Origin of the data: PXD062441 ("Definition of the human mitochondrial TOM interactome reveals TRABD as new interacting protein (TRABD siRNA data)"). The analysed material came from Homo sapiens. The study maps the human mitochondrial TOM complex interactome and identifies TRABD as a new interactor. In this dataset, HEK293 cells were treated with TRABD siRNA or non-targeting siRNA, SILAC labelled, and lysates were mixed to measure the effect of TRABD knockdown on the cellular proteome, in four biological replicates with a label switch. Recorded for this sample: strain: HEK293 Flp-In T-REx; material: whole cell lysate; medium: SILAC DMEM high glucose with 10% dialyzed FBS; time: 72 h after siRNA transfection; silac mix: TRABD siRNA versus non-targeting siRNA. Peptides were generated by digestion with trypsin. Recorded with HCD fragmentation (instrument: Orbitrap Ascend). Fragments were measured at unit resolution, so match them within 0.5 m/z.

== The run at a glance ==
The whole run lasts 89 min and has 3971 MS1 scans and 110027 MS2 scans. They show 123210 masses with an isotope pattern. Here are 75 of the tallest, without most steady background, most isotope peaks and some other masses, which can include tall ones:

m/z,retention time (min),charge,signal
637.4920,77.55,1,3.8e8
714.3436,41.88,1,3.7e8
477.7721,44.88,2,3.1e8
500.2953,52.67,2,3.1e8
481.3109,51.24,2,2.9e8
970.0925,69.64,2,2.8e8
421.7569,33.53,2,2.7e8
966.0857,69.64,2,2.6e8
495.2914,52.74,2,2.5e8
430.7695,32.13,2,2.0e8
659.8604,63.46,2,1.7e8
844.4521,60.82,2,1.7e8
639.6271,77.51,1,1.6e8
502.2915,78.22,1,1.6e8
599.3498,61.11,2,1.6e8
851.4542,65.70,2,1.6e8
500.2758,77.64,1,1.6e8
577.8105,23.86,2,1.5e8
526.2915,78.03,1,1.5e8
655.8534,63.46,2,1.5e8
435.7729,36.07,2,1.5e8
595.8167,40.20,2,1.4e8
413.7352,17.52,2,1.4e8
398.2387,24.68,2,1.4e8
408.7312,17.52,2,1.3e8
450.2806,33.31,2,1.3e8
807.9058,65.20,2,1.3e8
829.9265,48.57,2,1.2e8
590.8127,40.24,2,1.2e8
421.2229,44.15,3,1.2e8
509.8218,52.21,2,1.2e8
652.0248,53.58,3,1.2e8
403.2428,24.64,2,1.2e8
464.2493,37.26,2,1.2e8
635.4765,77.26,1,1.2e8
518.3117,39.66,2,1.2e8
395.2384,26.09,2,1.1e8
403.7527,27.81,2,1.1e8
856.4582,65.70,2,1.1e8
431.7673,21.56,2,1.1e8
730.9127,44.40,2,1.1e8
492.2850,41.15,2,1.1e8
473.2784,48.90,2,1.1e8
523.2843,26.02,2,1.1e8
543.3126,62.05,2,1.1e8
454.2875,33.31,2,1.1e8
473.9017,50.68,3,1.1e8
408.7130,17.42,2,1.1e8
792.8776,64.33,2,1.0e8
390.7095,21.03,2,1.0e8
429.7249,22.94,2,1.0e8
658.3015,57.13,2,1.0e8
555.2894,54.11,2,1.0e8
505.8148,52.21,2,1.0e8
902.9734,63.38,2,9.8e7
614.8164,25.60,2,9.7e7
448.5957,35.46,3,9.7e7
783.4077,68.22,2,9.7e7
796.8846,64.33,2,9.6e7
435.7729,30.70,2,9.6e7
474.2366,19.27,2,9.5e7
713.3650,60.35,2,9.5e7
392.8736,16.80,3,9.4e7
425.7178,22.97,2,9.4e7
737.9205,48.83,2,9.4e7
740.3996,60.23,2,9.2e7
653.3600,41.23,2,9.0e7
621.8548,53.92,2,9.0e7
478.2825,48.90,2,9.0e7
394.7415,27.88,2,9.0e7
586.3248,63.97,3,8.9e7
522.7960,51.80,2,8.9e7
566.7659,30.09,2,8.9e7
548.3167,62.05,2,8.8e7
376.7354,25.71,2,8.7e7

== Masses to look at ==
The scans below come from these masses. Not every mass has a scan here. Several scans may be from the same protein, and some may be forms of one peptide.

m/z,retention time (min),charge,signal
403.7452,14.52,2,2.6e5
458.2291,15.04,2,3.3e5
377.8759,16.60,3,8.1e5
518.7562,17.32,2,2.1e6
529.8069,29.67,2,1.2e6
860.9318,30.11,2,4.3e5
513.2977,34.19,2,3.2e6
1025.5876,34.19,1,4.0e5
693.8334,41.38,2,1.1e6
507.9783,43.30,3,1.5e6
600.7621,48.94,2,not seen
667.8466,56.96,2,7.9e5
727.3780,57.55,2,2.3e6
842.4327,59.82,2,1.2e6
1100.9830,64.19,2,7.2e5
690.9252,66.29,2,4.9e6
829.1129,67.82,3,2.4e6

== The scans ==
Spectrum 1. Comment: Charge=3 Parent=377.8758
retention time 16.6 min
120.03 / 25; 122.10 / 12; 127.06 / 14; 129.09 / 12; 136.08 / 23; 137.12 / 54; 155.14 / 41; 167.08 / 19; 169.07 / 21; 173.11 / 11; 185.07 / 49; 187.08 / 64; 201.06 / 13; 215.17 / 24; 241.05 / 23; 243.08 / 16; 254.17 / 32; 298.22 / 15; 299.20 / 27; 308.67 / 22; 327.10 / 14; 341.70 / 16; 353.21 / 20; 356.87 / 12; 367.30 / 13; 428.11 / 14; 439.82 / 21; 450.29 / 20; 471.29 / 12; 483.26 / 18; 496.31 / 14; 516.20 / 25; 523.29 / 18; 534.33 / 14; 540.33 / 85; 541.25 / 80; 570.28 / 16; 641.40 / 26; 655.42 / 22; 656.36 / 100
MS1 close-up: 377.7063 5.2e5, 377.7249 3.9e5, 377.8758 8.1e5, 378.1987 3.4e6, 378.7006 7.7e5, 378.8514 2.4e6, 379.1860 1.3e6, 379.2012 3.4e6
Peak identities: [(185.07, "y1 +R[Label:13C(6)15N(4)]"), (353.21, "y3 +PA"), (450.29, "y4 +P"), (308.67, "y5++ +R[Label:13C(6)15N(4)]"), (439.82, "y7++ +FD"), (523.29, "y8++ +R[Label:13C(6)15N(4)]"), (254.17, "b2 +SR[Label:13C(6)15N(4)]"), (516.20, "b4 +FD"), (341.70, "b5++ +R[Label:13C(6)15N(4)]"), (167.08, "y1-H2O"), (120.03, "imm F")]
Assignment: SR[Label:13C(6)15N(4)]FDR[Label:13C(6)15N(4)]PPAR[Label:13C(6)15N(4)]
Match confidence: 99%
Could also be: none

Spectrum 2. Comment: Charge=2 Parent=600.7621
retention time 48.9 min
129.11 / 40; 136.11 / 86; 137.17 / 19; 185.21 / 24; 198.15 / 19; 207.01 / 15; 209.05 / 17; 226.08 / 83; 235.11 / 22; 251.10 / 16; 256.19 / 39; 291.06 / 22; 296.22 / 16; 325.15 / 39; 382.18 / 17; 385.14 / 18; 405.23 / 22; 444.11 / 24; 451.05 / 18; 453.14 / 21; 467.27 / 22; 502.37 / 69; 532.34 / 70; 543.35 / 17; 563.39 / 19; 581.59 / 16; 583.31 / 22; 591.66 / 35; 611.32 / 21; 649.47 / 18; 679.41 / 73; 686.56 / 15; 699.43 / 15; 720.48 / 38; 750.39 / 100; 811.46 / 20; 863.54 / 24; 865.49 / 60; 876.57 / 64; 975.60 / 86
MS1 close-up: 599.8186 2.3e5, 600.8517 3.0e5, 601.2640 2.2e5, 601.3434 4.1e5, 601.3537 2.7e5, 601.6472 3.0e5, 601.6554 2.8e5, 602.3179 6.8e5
Peak identities: [(185.21, "y1 +R[Label:13C(6)15N(4)]"), (256.19, "y2 +A"), (385.14, "y3 +E"), (532.34, "y4 +F"), (679.41, "y5 +F"), (750.39, "y6 +A"), (865.49, "y7 +D"), (451.05, "b4"), (563.39, "y9-H2O++"), (591.66, "precursor-H2O++"), (136.11, "imm Y")]
Assignment: GDYDAFFEAR[Label:13C(6)15N(4)]
Match confidence: 99%
Could also be: none

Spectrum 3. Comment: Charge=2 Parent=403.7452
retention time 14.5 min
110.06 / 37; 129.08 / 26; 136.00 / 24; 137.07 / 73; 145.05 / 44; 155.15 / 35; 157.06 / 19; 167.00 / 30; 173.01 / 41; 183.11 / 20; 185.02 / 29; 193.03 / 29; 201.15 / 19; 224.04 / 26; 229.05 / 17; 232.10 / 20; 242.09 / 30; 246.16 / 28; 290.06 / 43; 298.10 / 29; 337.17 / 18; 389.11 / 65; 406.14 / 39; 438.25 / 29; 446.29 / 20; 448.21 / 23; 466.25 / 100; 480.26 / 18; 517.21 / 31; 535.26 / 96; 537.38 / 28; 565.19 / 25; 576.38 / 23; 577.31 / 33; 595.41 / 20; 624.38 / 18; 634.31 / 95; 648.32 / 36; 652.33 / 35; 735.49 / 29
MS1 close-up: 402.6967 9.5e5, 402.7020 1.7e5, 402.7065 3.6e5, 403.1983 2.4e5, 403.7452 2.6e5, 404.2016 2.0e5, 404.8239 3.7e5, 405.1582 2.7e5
Peak identities: [(155.15, "y1 +K[Label:13C(6)15N(2)]"), (242.09, "y2 +S"), (224.04, "b2 +R[Label:13C(6)15N(4)]G"), (337.17, "b3 +L"), (466.25, "b4 +E"), (652.33, "b6 +VS"), (137.07, "y1-H2O"), (448.21, "b4-H2O"), (634.31, "b6-H2O"), (438.25, "a4"), (624.38, "a6")]
Assignment: R[Label:13C(6)15N(4)]GLEVSK[Label:13C(6)15N(2)]
Match confidence: 99%
Could also be: none

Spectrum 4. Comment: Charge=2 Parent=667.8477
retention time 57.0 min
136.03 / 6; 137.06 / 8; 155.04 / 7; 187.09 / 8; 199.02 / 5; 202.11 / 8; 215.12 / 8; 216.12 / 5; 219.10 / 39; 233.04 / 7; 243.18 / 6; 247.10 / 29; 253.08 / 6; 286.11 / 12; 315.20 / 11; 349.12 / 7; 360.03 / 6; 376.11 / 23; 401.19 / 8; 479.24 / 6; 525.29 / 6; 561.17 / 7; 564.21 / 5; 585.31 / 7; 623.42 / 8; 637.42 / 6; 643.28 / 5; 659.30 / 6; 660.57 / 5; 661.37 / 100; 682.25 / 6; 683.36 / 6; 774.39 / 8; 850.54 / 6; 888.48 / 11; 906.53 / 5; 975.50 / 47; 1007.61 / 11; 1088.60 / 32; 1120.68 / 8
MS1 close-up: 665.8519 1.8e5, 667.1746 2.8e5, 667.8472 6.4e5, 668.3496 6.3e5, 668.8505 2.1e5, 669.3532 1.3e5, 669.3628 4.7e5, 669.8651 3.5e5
Peak identities: [(155.04, "y1 +K[Label:13C(6)15N(2)]"), (286.11, "y2 +M"), (401.19, "y3 +D"), (564.21, "y4 +Y"), (661.37, "y5 +P"), (774.39, "y6 +I"), (888.48, "y7 +N"), (975.50, "y8 +S"), (1088.60, "y9 +I"), (247.10, "b2 +VF"), (360.03, "b3 +I"), (561.17, "b5 +SN"), (137.06, "y1-H2O"), (643.28, "y5-H2O"), (479.24, "y8-H2O++"), (219.10, "a2"), (906.53, "a8"), (136.03, "imm Y")]
Assignment: VFISNIPYDMK[Label:13C(6)15N(2)]
Match confidence: 99%
Could also be: none

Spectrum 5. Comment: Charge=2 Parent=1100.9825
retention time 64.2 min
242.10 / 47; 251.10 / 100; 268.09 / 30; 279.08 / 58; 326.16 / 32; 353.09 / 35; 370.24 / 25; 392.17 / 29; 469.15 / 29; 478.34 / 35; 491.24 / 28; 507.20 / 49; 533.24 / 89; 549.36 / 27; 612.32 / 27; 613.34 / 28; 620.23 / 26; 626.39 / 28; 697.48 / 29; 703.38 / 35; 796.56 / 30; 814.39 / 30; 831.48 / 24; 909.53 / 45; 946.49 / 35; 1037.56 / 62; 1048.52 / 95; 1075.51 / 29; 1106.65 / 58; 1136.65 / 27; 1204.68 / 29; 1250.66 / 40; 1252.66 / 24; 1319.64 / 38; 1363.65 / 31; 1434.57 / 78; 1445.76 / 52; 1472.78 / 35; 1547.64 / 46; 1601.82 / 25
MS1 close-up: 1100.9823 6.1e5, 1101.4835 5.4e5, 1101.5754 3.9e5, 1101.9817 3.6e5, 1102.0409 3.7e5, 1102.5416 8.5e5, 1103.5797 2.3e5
Peak identities: [(242.10, "y2 +SK[Label:13C(6)15N(2)]"), (370.24, "y3 +Q"), (533.24, "y4 +Y"), (703.38, "y6 +GI"), (831.48, "y7 +Q"), (946.49, "y8 +D"), (1075.51, "y9 +E"), (1204.68, "y10 +E"), (1319.64, "y11 +D"), (1434.57, "y12 +D"), (1547.64, "y13 +L"), (279.08, "b2 +DY"), (392.17, "b3 +L"), (507.20, "b4 +D"), (814.39, "y7-NH3"), (251.10, "a2"), (626.39, "a5")]
Assignment: DYLDFLDDEEDQGIYQSK[Label:13C(6)15N(2)]
Match confidence: 99%
Could also be: none

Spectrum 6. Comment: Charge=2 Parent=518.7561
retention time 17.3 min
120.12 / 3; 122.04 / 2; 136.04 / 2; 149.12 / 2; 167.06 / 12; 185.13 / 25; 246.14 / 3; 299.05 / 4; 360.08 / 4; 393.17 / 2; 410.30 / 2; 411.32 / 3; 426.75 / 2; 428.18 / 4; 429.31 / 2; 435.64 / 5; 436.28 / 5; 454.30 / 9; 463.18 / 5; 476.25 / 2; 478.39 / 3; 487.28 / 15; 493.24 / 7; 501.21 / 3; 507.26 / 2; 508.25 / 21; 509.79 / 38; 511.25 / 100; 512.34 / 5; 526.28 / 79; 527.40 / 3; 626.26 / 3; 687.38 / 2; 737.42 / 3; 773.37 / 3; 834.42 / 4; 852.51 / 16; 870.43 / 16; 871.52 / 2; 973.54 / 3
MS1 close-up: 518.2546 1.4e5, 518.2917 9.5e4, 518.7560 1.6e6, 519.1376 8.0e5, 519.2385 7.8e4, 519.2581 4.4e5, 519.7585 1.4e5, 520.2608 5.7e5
Peak identities: [(185.13, "y1 +R[Label:13C(6)15N(4)]"), (511.25, "y4 +PND"), (626.26, "y5 +D"), (773.37, "y6 +F"), (870.43, "y7 +P"), (435.64, "y7++"), (411.32, "b3 +R[Label:13C(6)15N(4)]PF"), (526.28, "b4 +D"), (737.42, "b6 +PN"), (852.51, "b7 +D"), (167.06, "y1-H2O"), (493.24, "y4-H2O"), (246.14, "b2-H2O"), (393.17, "b3-H2O"), (508.25, "b4-H2O"), (834.42, "b7-H2O"), (509.79, "precursor-H2O++"), (120.12, "imm F"), (512.34, "y4 13C"), (527.40, "b4 13C"), (871.52, "y7 13C")]
Assignment: R[Label:13C(6)15N(4)]PFDPNDR[Label:13C(6)15N(4)]
Match confidence: 99%
Could also be: none

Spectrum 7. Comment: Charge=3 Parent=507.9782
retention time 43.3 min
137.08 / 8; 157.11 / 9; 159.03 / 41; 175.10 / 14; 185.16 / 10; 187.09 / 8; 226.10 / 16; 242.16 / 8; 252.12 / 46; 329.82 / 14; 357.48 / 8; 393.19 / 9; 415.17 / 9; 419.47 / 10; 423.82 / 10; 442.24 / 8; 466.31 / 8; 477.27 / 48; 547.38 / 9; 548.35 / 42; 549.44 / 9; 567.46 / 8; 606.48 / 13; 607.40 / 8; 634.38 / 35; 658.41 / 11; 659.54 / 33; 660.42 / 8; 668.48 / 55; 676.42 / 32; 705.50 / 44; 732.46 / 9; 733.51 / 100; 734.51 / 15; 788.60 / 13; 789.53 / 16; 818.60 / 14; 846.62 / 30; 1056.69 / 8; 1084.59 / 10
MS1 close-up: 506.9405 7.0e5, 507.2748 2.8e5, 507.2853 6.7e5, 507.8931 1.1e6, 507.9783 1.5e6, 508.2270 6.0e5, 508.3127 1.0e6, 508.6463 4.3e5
Peak identities: [(252.12, "y2 +PK[Label:13C(6)15N(2)]"), (477.27, "y4 +PQ"), (548.35, "y5 +A"), (676.42, "y6 +Q"), (789.53, "y7 +L"), (1056.69, "y10 +PAV"), (668.48, "y12++ +LR[Label:13C(6)15N(4)]"), (187.09, "b2 +SV"), (466.31, "b4 +LR[Label:13C(6)15N(4)]"), (634.38, "b6 +PA"), (733.51, "b7 +V"), (846.62, "b8 +L"), (423.82, "b8++"), (137.08, "y1-H2O"), (658.41, "y6-H2O"), (159.03, "a2"), (549.44, "y5 13C"), (734.51, "b7 13C")]
Assignment: SVLR[Label:13C(6)15N(4)]PAVLQAPQPK[Label:13C(6)15N(2)]
Match confidence: 99%
Could also be: none

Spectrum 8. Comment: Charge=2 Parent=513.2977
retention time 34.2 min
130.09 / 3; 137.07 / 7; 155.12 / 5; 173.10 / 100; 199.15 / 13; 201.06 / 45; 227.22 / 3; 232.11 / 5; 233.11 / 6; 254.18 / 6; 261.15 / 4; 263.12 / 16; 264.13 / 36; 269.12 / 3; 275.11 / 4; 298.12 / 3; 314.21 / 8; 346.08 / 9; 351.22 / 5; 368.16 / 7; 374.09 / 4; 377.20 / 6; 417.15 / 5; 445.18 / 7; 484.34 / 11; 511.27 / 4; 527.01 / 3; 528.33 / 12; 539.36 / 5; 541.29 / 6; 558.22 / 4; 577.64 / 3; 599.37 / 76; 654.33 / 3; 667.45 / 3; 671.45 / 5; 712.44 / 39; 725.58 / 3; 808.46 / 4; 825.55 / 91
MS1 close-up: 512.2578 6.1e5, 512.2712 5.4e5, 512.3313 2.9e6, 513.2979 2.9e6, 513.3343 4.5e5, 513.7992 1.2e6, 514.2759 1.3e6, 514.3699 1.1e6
Peak identities: [(155.12, "y1 +K[Label:13C(6)15N(2)]"), (254.18, "y2 +V"), (368.16, "y3 +N"), (528.33, "y4 +C[Carbamidomethyl]"), (599.37, "y5 +A"), (712.44, "y6 +I"), (825.55, "y7 +L"), (201.06, "b2 +TV"), (314.21, "b3 +L"), (137.07, "y1-H2O"), (351.22, "y3-NH3"), (511.27, "y4-NH3"), (808.46, "y7-NH3"), (173.10, "a2")]
Assignment: TVLIAC[Carbamidomethyl]NVK[Label:13C(6)15N(2)]
Match confidence: 99%
Could also be: none

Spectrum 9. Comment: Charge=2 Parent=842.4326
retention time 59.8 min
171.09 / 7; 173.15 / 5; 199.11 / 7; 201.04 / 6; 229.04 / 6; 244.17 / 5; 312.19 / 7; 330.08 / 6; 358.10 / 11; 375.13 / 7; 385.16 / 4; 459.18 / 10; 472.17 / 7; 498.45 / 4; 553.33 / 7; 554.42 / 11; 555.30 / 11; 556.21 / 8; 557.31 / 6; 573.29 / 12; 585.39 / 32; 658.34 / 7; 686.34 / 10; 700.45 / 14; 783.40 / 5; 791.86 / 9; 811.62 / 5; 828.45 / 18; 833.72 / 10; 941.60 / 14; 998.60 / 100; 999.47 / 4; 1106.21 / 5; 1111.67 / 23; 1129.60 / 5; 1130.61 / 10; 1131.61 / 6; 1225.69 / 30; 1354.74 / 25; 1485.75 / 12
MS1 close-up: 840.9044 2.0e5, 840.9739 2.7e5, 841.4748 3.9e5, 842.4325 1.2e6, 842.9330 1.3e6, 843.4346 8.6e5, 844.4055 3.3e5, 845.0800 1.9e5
Peak identities: [(385.16, "y3 +LSR[Label:13C(6)15N(4)]"), (498.45, "y4 +L"), (585.39, "y5 +S"), (700.45, "y6 +D"), (828.45, "y7 +Q"), (941.60, "y8 +L"), (998.60, "y9 +G"), (1111.67, "y10 +I"), (1225.69, "y11 +N"), (1354.74, "y12 +E"), (1485.75, "y13 +M"), (791.86, "y14++ +P"), (199.11, "b2 +TP"), (330.08, "b3 +M"), (459.18, "b4 +E"), (573.29, "b5 +N"), (686.34, "b6 +I"), (312.19, "b3-H2O"), (555.30, "b5-H2O"), (171.09, "a2"), (658.34, "a6"), (833.72, "precursor-H2O++"), (999.47, "y9 13C")]
Assignment: TPMENIGLQDSLLSR[Label:13C(6)15N(4)]
Match confidence: 99%
Could also be: none

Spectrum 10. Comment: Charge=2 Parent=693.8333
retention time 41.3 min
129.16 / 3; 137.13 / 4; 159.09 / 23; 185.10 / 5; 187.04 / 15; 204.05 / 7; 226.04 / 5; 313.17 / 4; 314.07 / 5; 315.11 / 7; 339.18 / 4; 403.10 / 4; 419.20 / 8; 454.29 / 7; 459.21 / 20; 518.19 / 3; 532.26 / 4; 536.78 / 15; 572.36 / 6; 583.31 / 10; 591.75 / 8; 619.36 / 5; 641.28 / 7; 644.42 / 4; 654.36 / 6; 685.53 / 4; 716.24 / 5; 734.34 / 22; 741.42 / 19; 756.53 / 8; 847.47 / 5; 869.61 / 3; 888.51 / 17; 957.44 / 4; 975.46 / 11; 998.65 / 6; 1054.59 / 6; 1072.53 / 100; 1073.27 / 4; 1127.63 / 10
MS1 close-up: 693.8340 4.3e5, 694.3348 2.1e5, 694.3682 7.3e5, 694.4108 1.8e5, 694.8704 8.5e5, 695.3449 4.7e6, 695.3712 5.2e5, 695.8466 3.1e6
Peak identities: [(226.04, "y2 +AK[Label:13C(6)15N(2)]"), (339.18, "y3 +I"), (454.29, "y4 +D"), (583.31, "y5 +E"), (654.36, "y6 +A"), (741.42, "y7 +S"), (888.51, "y8 +F"), (975.46, "y9 +S"), (1072.53, "y10 +P"), (536.78, "y10++"), (187.04, "b2 +DA"), (315.11, "b3 +Q"), (137.13, "y1-H2O"), (957.44, "y9-H2O"), (1054.59, "y10-H2O"), (591.75, "y11-H2O++"), (716.24, "b7-NH3"), (159.09, "a2")]
Assignment: DAQPSFSAEDIAK[Label:13C(6)15N(2)]
Match confidence: 99%
Could also be: none

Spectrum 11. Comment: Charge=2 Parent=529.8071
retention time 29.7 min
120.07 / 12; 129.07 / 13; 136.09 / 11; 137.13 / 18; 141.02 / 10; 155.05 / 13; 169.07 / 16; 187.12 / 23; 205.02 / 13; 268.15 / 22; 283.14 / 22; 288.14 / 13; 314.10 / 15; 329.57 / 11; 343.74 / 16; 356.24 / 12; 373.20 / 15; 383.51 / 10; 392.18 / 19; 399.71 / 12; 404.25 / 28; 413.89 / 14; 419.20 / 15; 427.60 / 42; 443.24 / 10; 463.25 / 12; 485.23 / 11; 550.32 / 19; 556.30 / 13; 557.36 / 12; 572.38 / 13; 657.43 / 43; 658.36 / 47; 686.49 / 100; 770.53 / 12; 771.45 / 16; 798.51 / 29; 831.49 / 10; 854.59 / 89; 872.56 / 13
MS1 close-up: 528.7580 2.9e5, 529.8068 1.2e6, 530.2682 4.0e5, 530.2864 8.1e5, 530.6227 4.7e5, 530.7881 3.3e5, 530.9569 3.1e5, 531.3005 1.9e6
Peak identities: [(205.02, "y2 +VS"), (373.20, "y4 +PA"), (404.25, "b4"), (686.49, "b7 +PGQ"), (854.59, "b9 +PA"), (427.60, "b9++"), (187.12, "y2-H2O")]
Assignment: K[Label:13C(6)15N(2)]PGLPGQPAVS
Match confidence: 65%
Could also be: other (35%)

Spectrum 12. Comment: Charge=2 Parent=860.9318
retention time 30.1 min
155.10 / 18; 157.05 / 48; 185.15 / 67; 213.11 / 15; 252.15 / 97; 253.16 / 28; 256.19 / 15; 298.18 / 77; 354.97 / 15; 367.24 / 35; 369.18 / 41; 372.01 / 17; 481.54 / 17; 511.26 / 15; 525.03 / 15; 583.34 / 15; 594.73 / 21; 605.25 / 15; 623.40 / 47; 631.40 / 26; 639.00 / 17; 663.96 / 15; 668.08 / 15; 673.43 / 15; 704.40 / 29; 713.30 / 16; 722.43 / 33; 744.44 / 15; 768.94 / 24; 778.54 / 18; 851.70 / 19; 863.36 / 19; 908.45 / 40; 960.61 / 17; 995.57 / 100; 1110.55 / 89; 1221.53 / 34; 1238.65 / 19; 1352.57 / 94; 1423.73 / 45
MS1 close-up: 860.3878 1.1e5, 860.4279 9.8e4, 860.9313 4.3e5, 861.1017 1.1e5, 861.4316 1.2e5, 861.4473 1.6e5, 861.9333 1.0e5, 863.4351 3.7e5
Peak identities: [(155.10, "y1 +K[Label:13C(6)15N(2)]"), (252.15, "y2 +P"), (367.24, "y3 +D"), (623.40, "y5 +QQ"), (722.43, "y6 +V"), (908.45, "y8 +GE"), (995.57, "y9 +S"), (1110.55, "y10 +D"), (1238.65, "y11 +Q"), (1352.57, "y12 +N"), (1423.73, "y13 +A"), (768.94, "y14++ +L"), (185.15, "b2 +AL"), (298.18, "b3 +L"), (369.18, "b4 +A"), (605.25, "y5-H2O"), (704.40, "y6-H2O"), (668.08, "y12-H2O++"), (157.05, "a2"), (583.34, "a6")]
Assignment: ALLANQDSGEVQQDPK[Label:13C(6)15N(2)]
Match confidence: 99%
Could also be: none

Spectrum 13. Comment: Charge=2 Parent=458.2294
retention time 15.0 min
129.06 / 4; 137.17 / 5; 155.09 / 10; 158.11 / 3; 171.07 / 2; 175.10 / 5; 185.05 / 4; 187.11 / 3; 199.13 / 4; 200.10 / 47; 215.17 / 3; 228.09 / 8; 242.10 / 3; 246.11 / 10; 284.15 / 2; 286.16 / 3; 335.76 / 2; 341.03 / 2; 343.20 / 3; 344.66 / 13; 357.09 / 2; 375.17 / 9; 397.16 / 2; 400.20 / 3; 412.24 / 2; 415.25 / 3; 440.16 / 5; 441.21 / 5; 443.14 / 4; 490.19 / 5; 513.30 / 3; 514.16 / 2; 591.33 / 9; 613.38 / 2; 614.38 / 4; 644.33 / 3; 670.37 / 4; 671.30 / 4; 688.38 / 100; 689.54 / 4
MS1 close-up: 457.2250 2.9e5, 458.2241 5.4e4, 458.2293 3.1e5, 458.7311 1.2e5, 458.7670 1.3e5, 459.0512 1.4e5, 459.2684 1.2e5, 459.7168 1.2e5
Peak identities: [(175.10, "y1 +R"), (246.11, "y2 +A"), (375.17, "y3 +E"), (490.19, "y4 +D"), (591.33, "y5 +T"), (688.38, "y6 +P"), (344.66, "y6++"), (129.06, "b1 +[Carbamidomethyl]-A"), (158.11, "y1-NH3"), (200.10, "a2"), (513.30, "a5"), (689.54, "y6 13C")]
Assignment: [Carbamidomethyl]-AVPTDEAR
Match confidence: 85%
Could also be: other (15%)

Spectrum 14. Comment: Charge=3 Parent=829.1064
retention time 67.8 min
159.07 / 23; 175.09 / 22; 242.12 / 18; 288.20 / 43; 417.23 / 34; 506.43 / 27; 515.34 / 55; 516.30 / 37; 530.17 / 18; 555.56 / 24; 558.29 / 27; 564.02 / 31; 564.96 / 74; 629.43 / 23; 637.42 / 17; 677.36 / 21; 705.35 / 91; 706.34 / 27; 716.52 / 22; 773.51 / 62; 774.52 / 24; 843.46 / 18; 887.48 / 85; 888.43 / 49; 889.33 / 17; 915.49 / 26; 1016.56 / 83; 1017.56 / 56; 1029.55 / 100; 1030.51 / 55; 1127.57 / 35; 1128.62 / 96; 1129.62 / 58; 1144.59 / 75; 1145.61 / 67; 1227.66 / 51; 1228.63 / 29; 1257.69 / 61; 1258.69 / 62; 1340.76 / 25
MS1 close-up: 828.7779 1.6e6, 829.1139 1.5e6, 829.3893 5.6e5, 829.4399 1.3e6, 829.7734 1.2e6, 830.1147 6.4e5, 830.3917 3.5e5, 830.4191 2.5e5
Peak identities: [(175.09, "y1 +R"), (288.20, "y2 +I"), (417.23, "y3 +E"), (516.30, "y4 +V"), (629.43, "y5 +L"), (716.52, "y6 +S"), (773.51, "y7 +G"), (1017.56, "y9 +EN[Deamidated]"), (1145.61, "y10 +Q"), (1258.69, "y11 +I"), (558.29, "b5"), (705.35, "b6 +F"), (915.49, "b8 +PI"), (1029.55, "b9 +N"), (515.34, "b9++"), (1128.62, "b10 +V"), (564.96, "b10++"), (1227.66, "b11 +V"), (1340.76, "b12 +I"), (1127.57, "y10-H2O"), (506.43, "b9-H2O++"), (159.07, "a2"), (677.36, "a6"), (706.34, "b6 13C"), (774.52, "y7 13C"), (1030.51, "b9 13C"), (1129.62, "b10 13C"), (1228.63, "b11 13C")]
Assignment: SVYAHFPINVVIQEN[Deamidated]GSLVEIR
Match confidence: 90%
Could also be: none

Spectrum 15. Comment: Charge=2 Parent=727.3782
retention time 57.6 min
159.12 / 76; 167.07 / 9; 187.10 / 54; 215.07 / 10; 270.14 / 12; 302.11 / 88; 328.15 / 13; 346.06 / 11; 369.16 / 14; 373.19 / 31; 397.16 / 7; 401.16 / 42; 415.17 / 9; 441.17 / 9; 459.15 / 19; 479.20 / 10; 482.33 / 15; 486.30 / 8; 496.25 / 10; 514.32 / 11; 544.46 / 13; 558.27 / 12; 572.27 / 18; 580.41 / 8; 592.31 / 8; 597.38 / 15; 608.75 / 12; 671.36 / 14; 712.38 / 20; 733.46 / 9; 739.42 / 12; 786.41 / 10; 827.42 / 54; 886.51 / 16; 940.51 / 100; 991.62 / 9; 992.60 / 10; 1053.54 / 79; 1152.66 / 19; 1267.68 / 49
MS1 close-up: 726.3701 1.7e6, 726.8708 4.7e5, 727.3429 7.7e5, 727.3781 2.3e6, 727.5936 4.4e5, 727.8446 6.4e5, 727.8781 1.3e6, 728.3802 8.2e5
Peak identities: [(270.14, "y2 +DK[Label:13C(6)15N(2)]"), (369.16, "y3 +V"), (482.33, "y4 +L"), (597.38, "y5 +D"), (712.38, "y6 +D"), (827.42, "y7 +D"), (940.51, "y8 +L"), (1053.54, "y9 +I"), (1152.66, "y10 +V"), (1267.68, "y11 +D"), (187.10, "b2 +SV"), (302.11, "b3 +D"), (401.16, "b4 +V"), (514.32, "b5 +I"), (580.41, "y5-NH3"), (496.25, "b5-H2O"), (159.12, "a2"), (373.19, "a4"), (486.30, "a5")]
Assignment: SVDVILDDDLVDK[Label:13C(6)15N(2)]
Match confidence: 99%
Could also be: none

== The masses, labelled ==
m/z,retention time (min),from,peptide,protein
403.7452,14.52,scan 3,R[Label:13C(6)15N(4)]GLEVSK[Label:13C(6)15N(2)],CORO1B
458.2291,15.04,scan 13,[Carbamidomethyl]-AVPTDEAR,RAB11B (or a close relative)
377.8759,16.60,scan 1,SR[Label:13C(6)15N(4)]FDR[Label:13C(6)15N(4)]PPAR[Label:13C(6)15N(4)],SRSF7
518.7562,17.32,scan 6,R[Label:13C(6)15N(4)]PFDPNDR[Label:13C(6)15N(4)],SRSF7
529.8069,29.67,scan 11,K[Label:13C(6)15N(2)]PGLPGQPAVS (uncertain),"SARS2, if the peptide is right"
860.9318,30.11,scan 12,ALLANQDSGEVQQDPK[Label:13C(6)15N(2)],SARS2
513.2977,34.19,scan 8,TVLIAC[Carbamidomethyl]NVK[Label:13C(6)15N(2)],MCM3
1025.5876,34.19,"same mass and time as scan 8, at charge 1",TVLIAC[Carbamidomethyl]NVK[Label:13C(6)15N(2)],MCM3
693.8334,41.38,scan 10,DAQPSFSAEDIAK[Label:13C(6)15N(2)],MCM3
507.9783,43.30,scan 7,SVLR[Label:13C(6)15N(4)]PAVLQAPQPK[Label:13C(6)15N(2)],RANBP3
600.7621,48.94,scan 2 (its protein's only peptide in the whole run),GDYDAFFEAR[Label:13C(6)15N(4)],SH3BGRL (rests on one peptide)
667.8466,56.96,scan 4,VFISNIPYDMK[Label:13C(6)15N(2)],MYEF2
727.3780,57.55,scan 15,SVDVILDDDLVDK[Label:13C(6)15N(2)],MCM3
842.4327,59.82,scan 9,TPMENIGLQDSLLSR[Label:13C(6)15N(4)],MCM3
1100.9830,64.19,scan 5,DYLDFLDDEEDQGIYQSK[Label:13C(6)15N(2)],MCM3
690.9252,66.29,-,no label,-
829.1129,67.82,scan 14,SVYAHFPINVVIQEN[Deamidated]GSLVEIR,RPL9

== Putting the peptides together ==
- Scans 1 and 6: 2 peptides of Serine/arginine-rich splicing factor 7 (SRSF7, Q16629). These scans cover residues 89-105 of its 238 residues.
- Scans 5, 8, 9, 10 and 15: 5 peptides of DNA replication licensing factor MCM3 (MCM3, P25205). These scans cover residues 18-35, 216-228, 258-266, 271-283 and 464-478 of its 808 residues.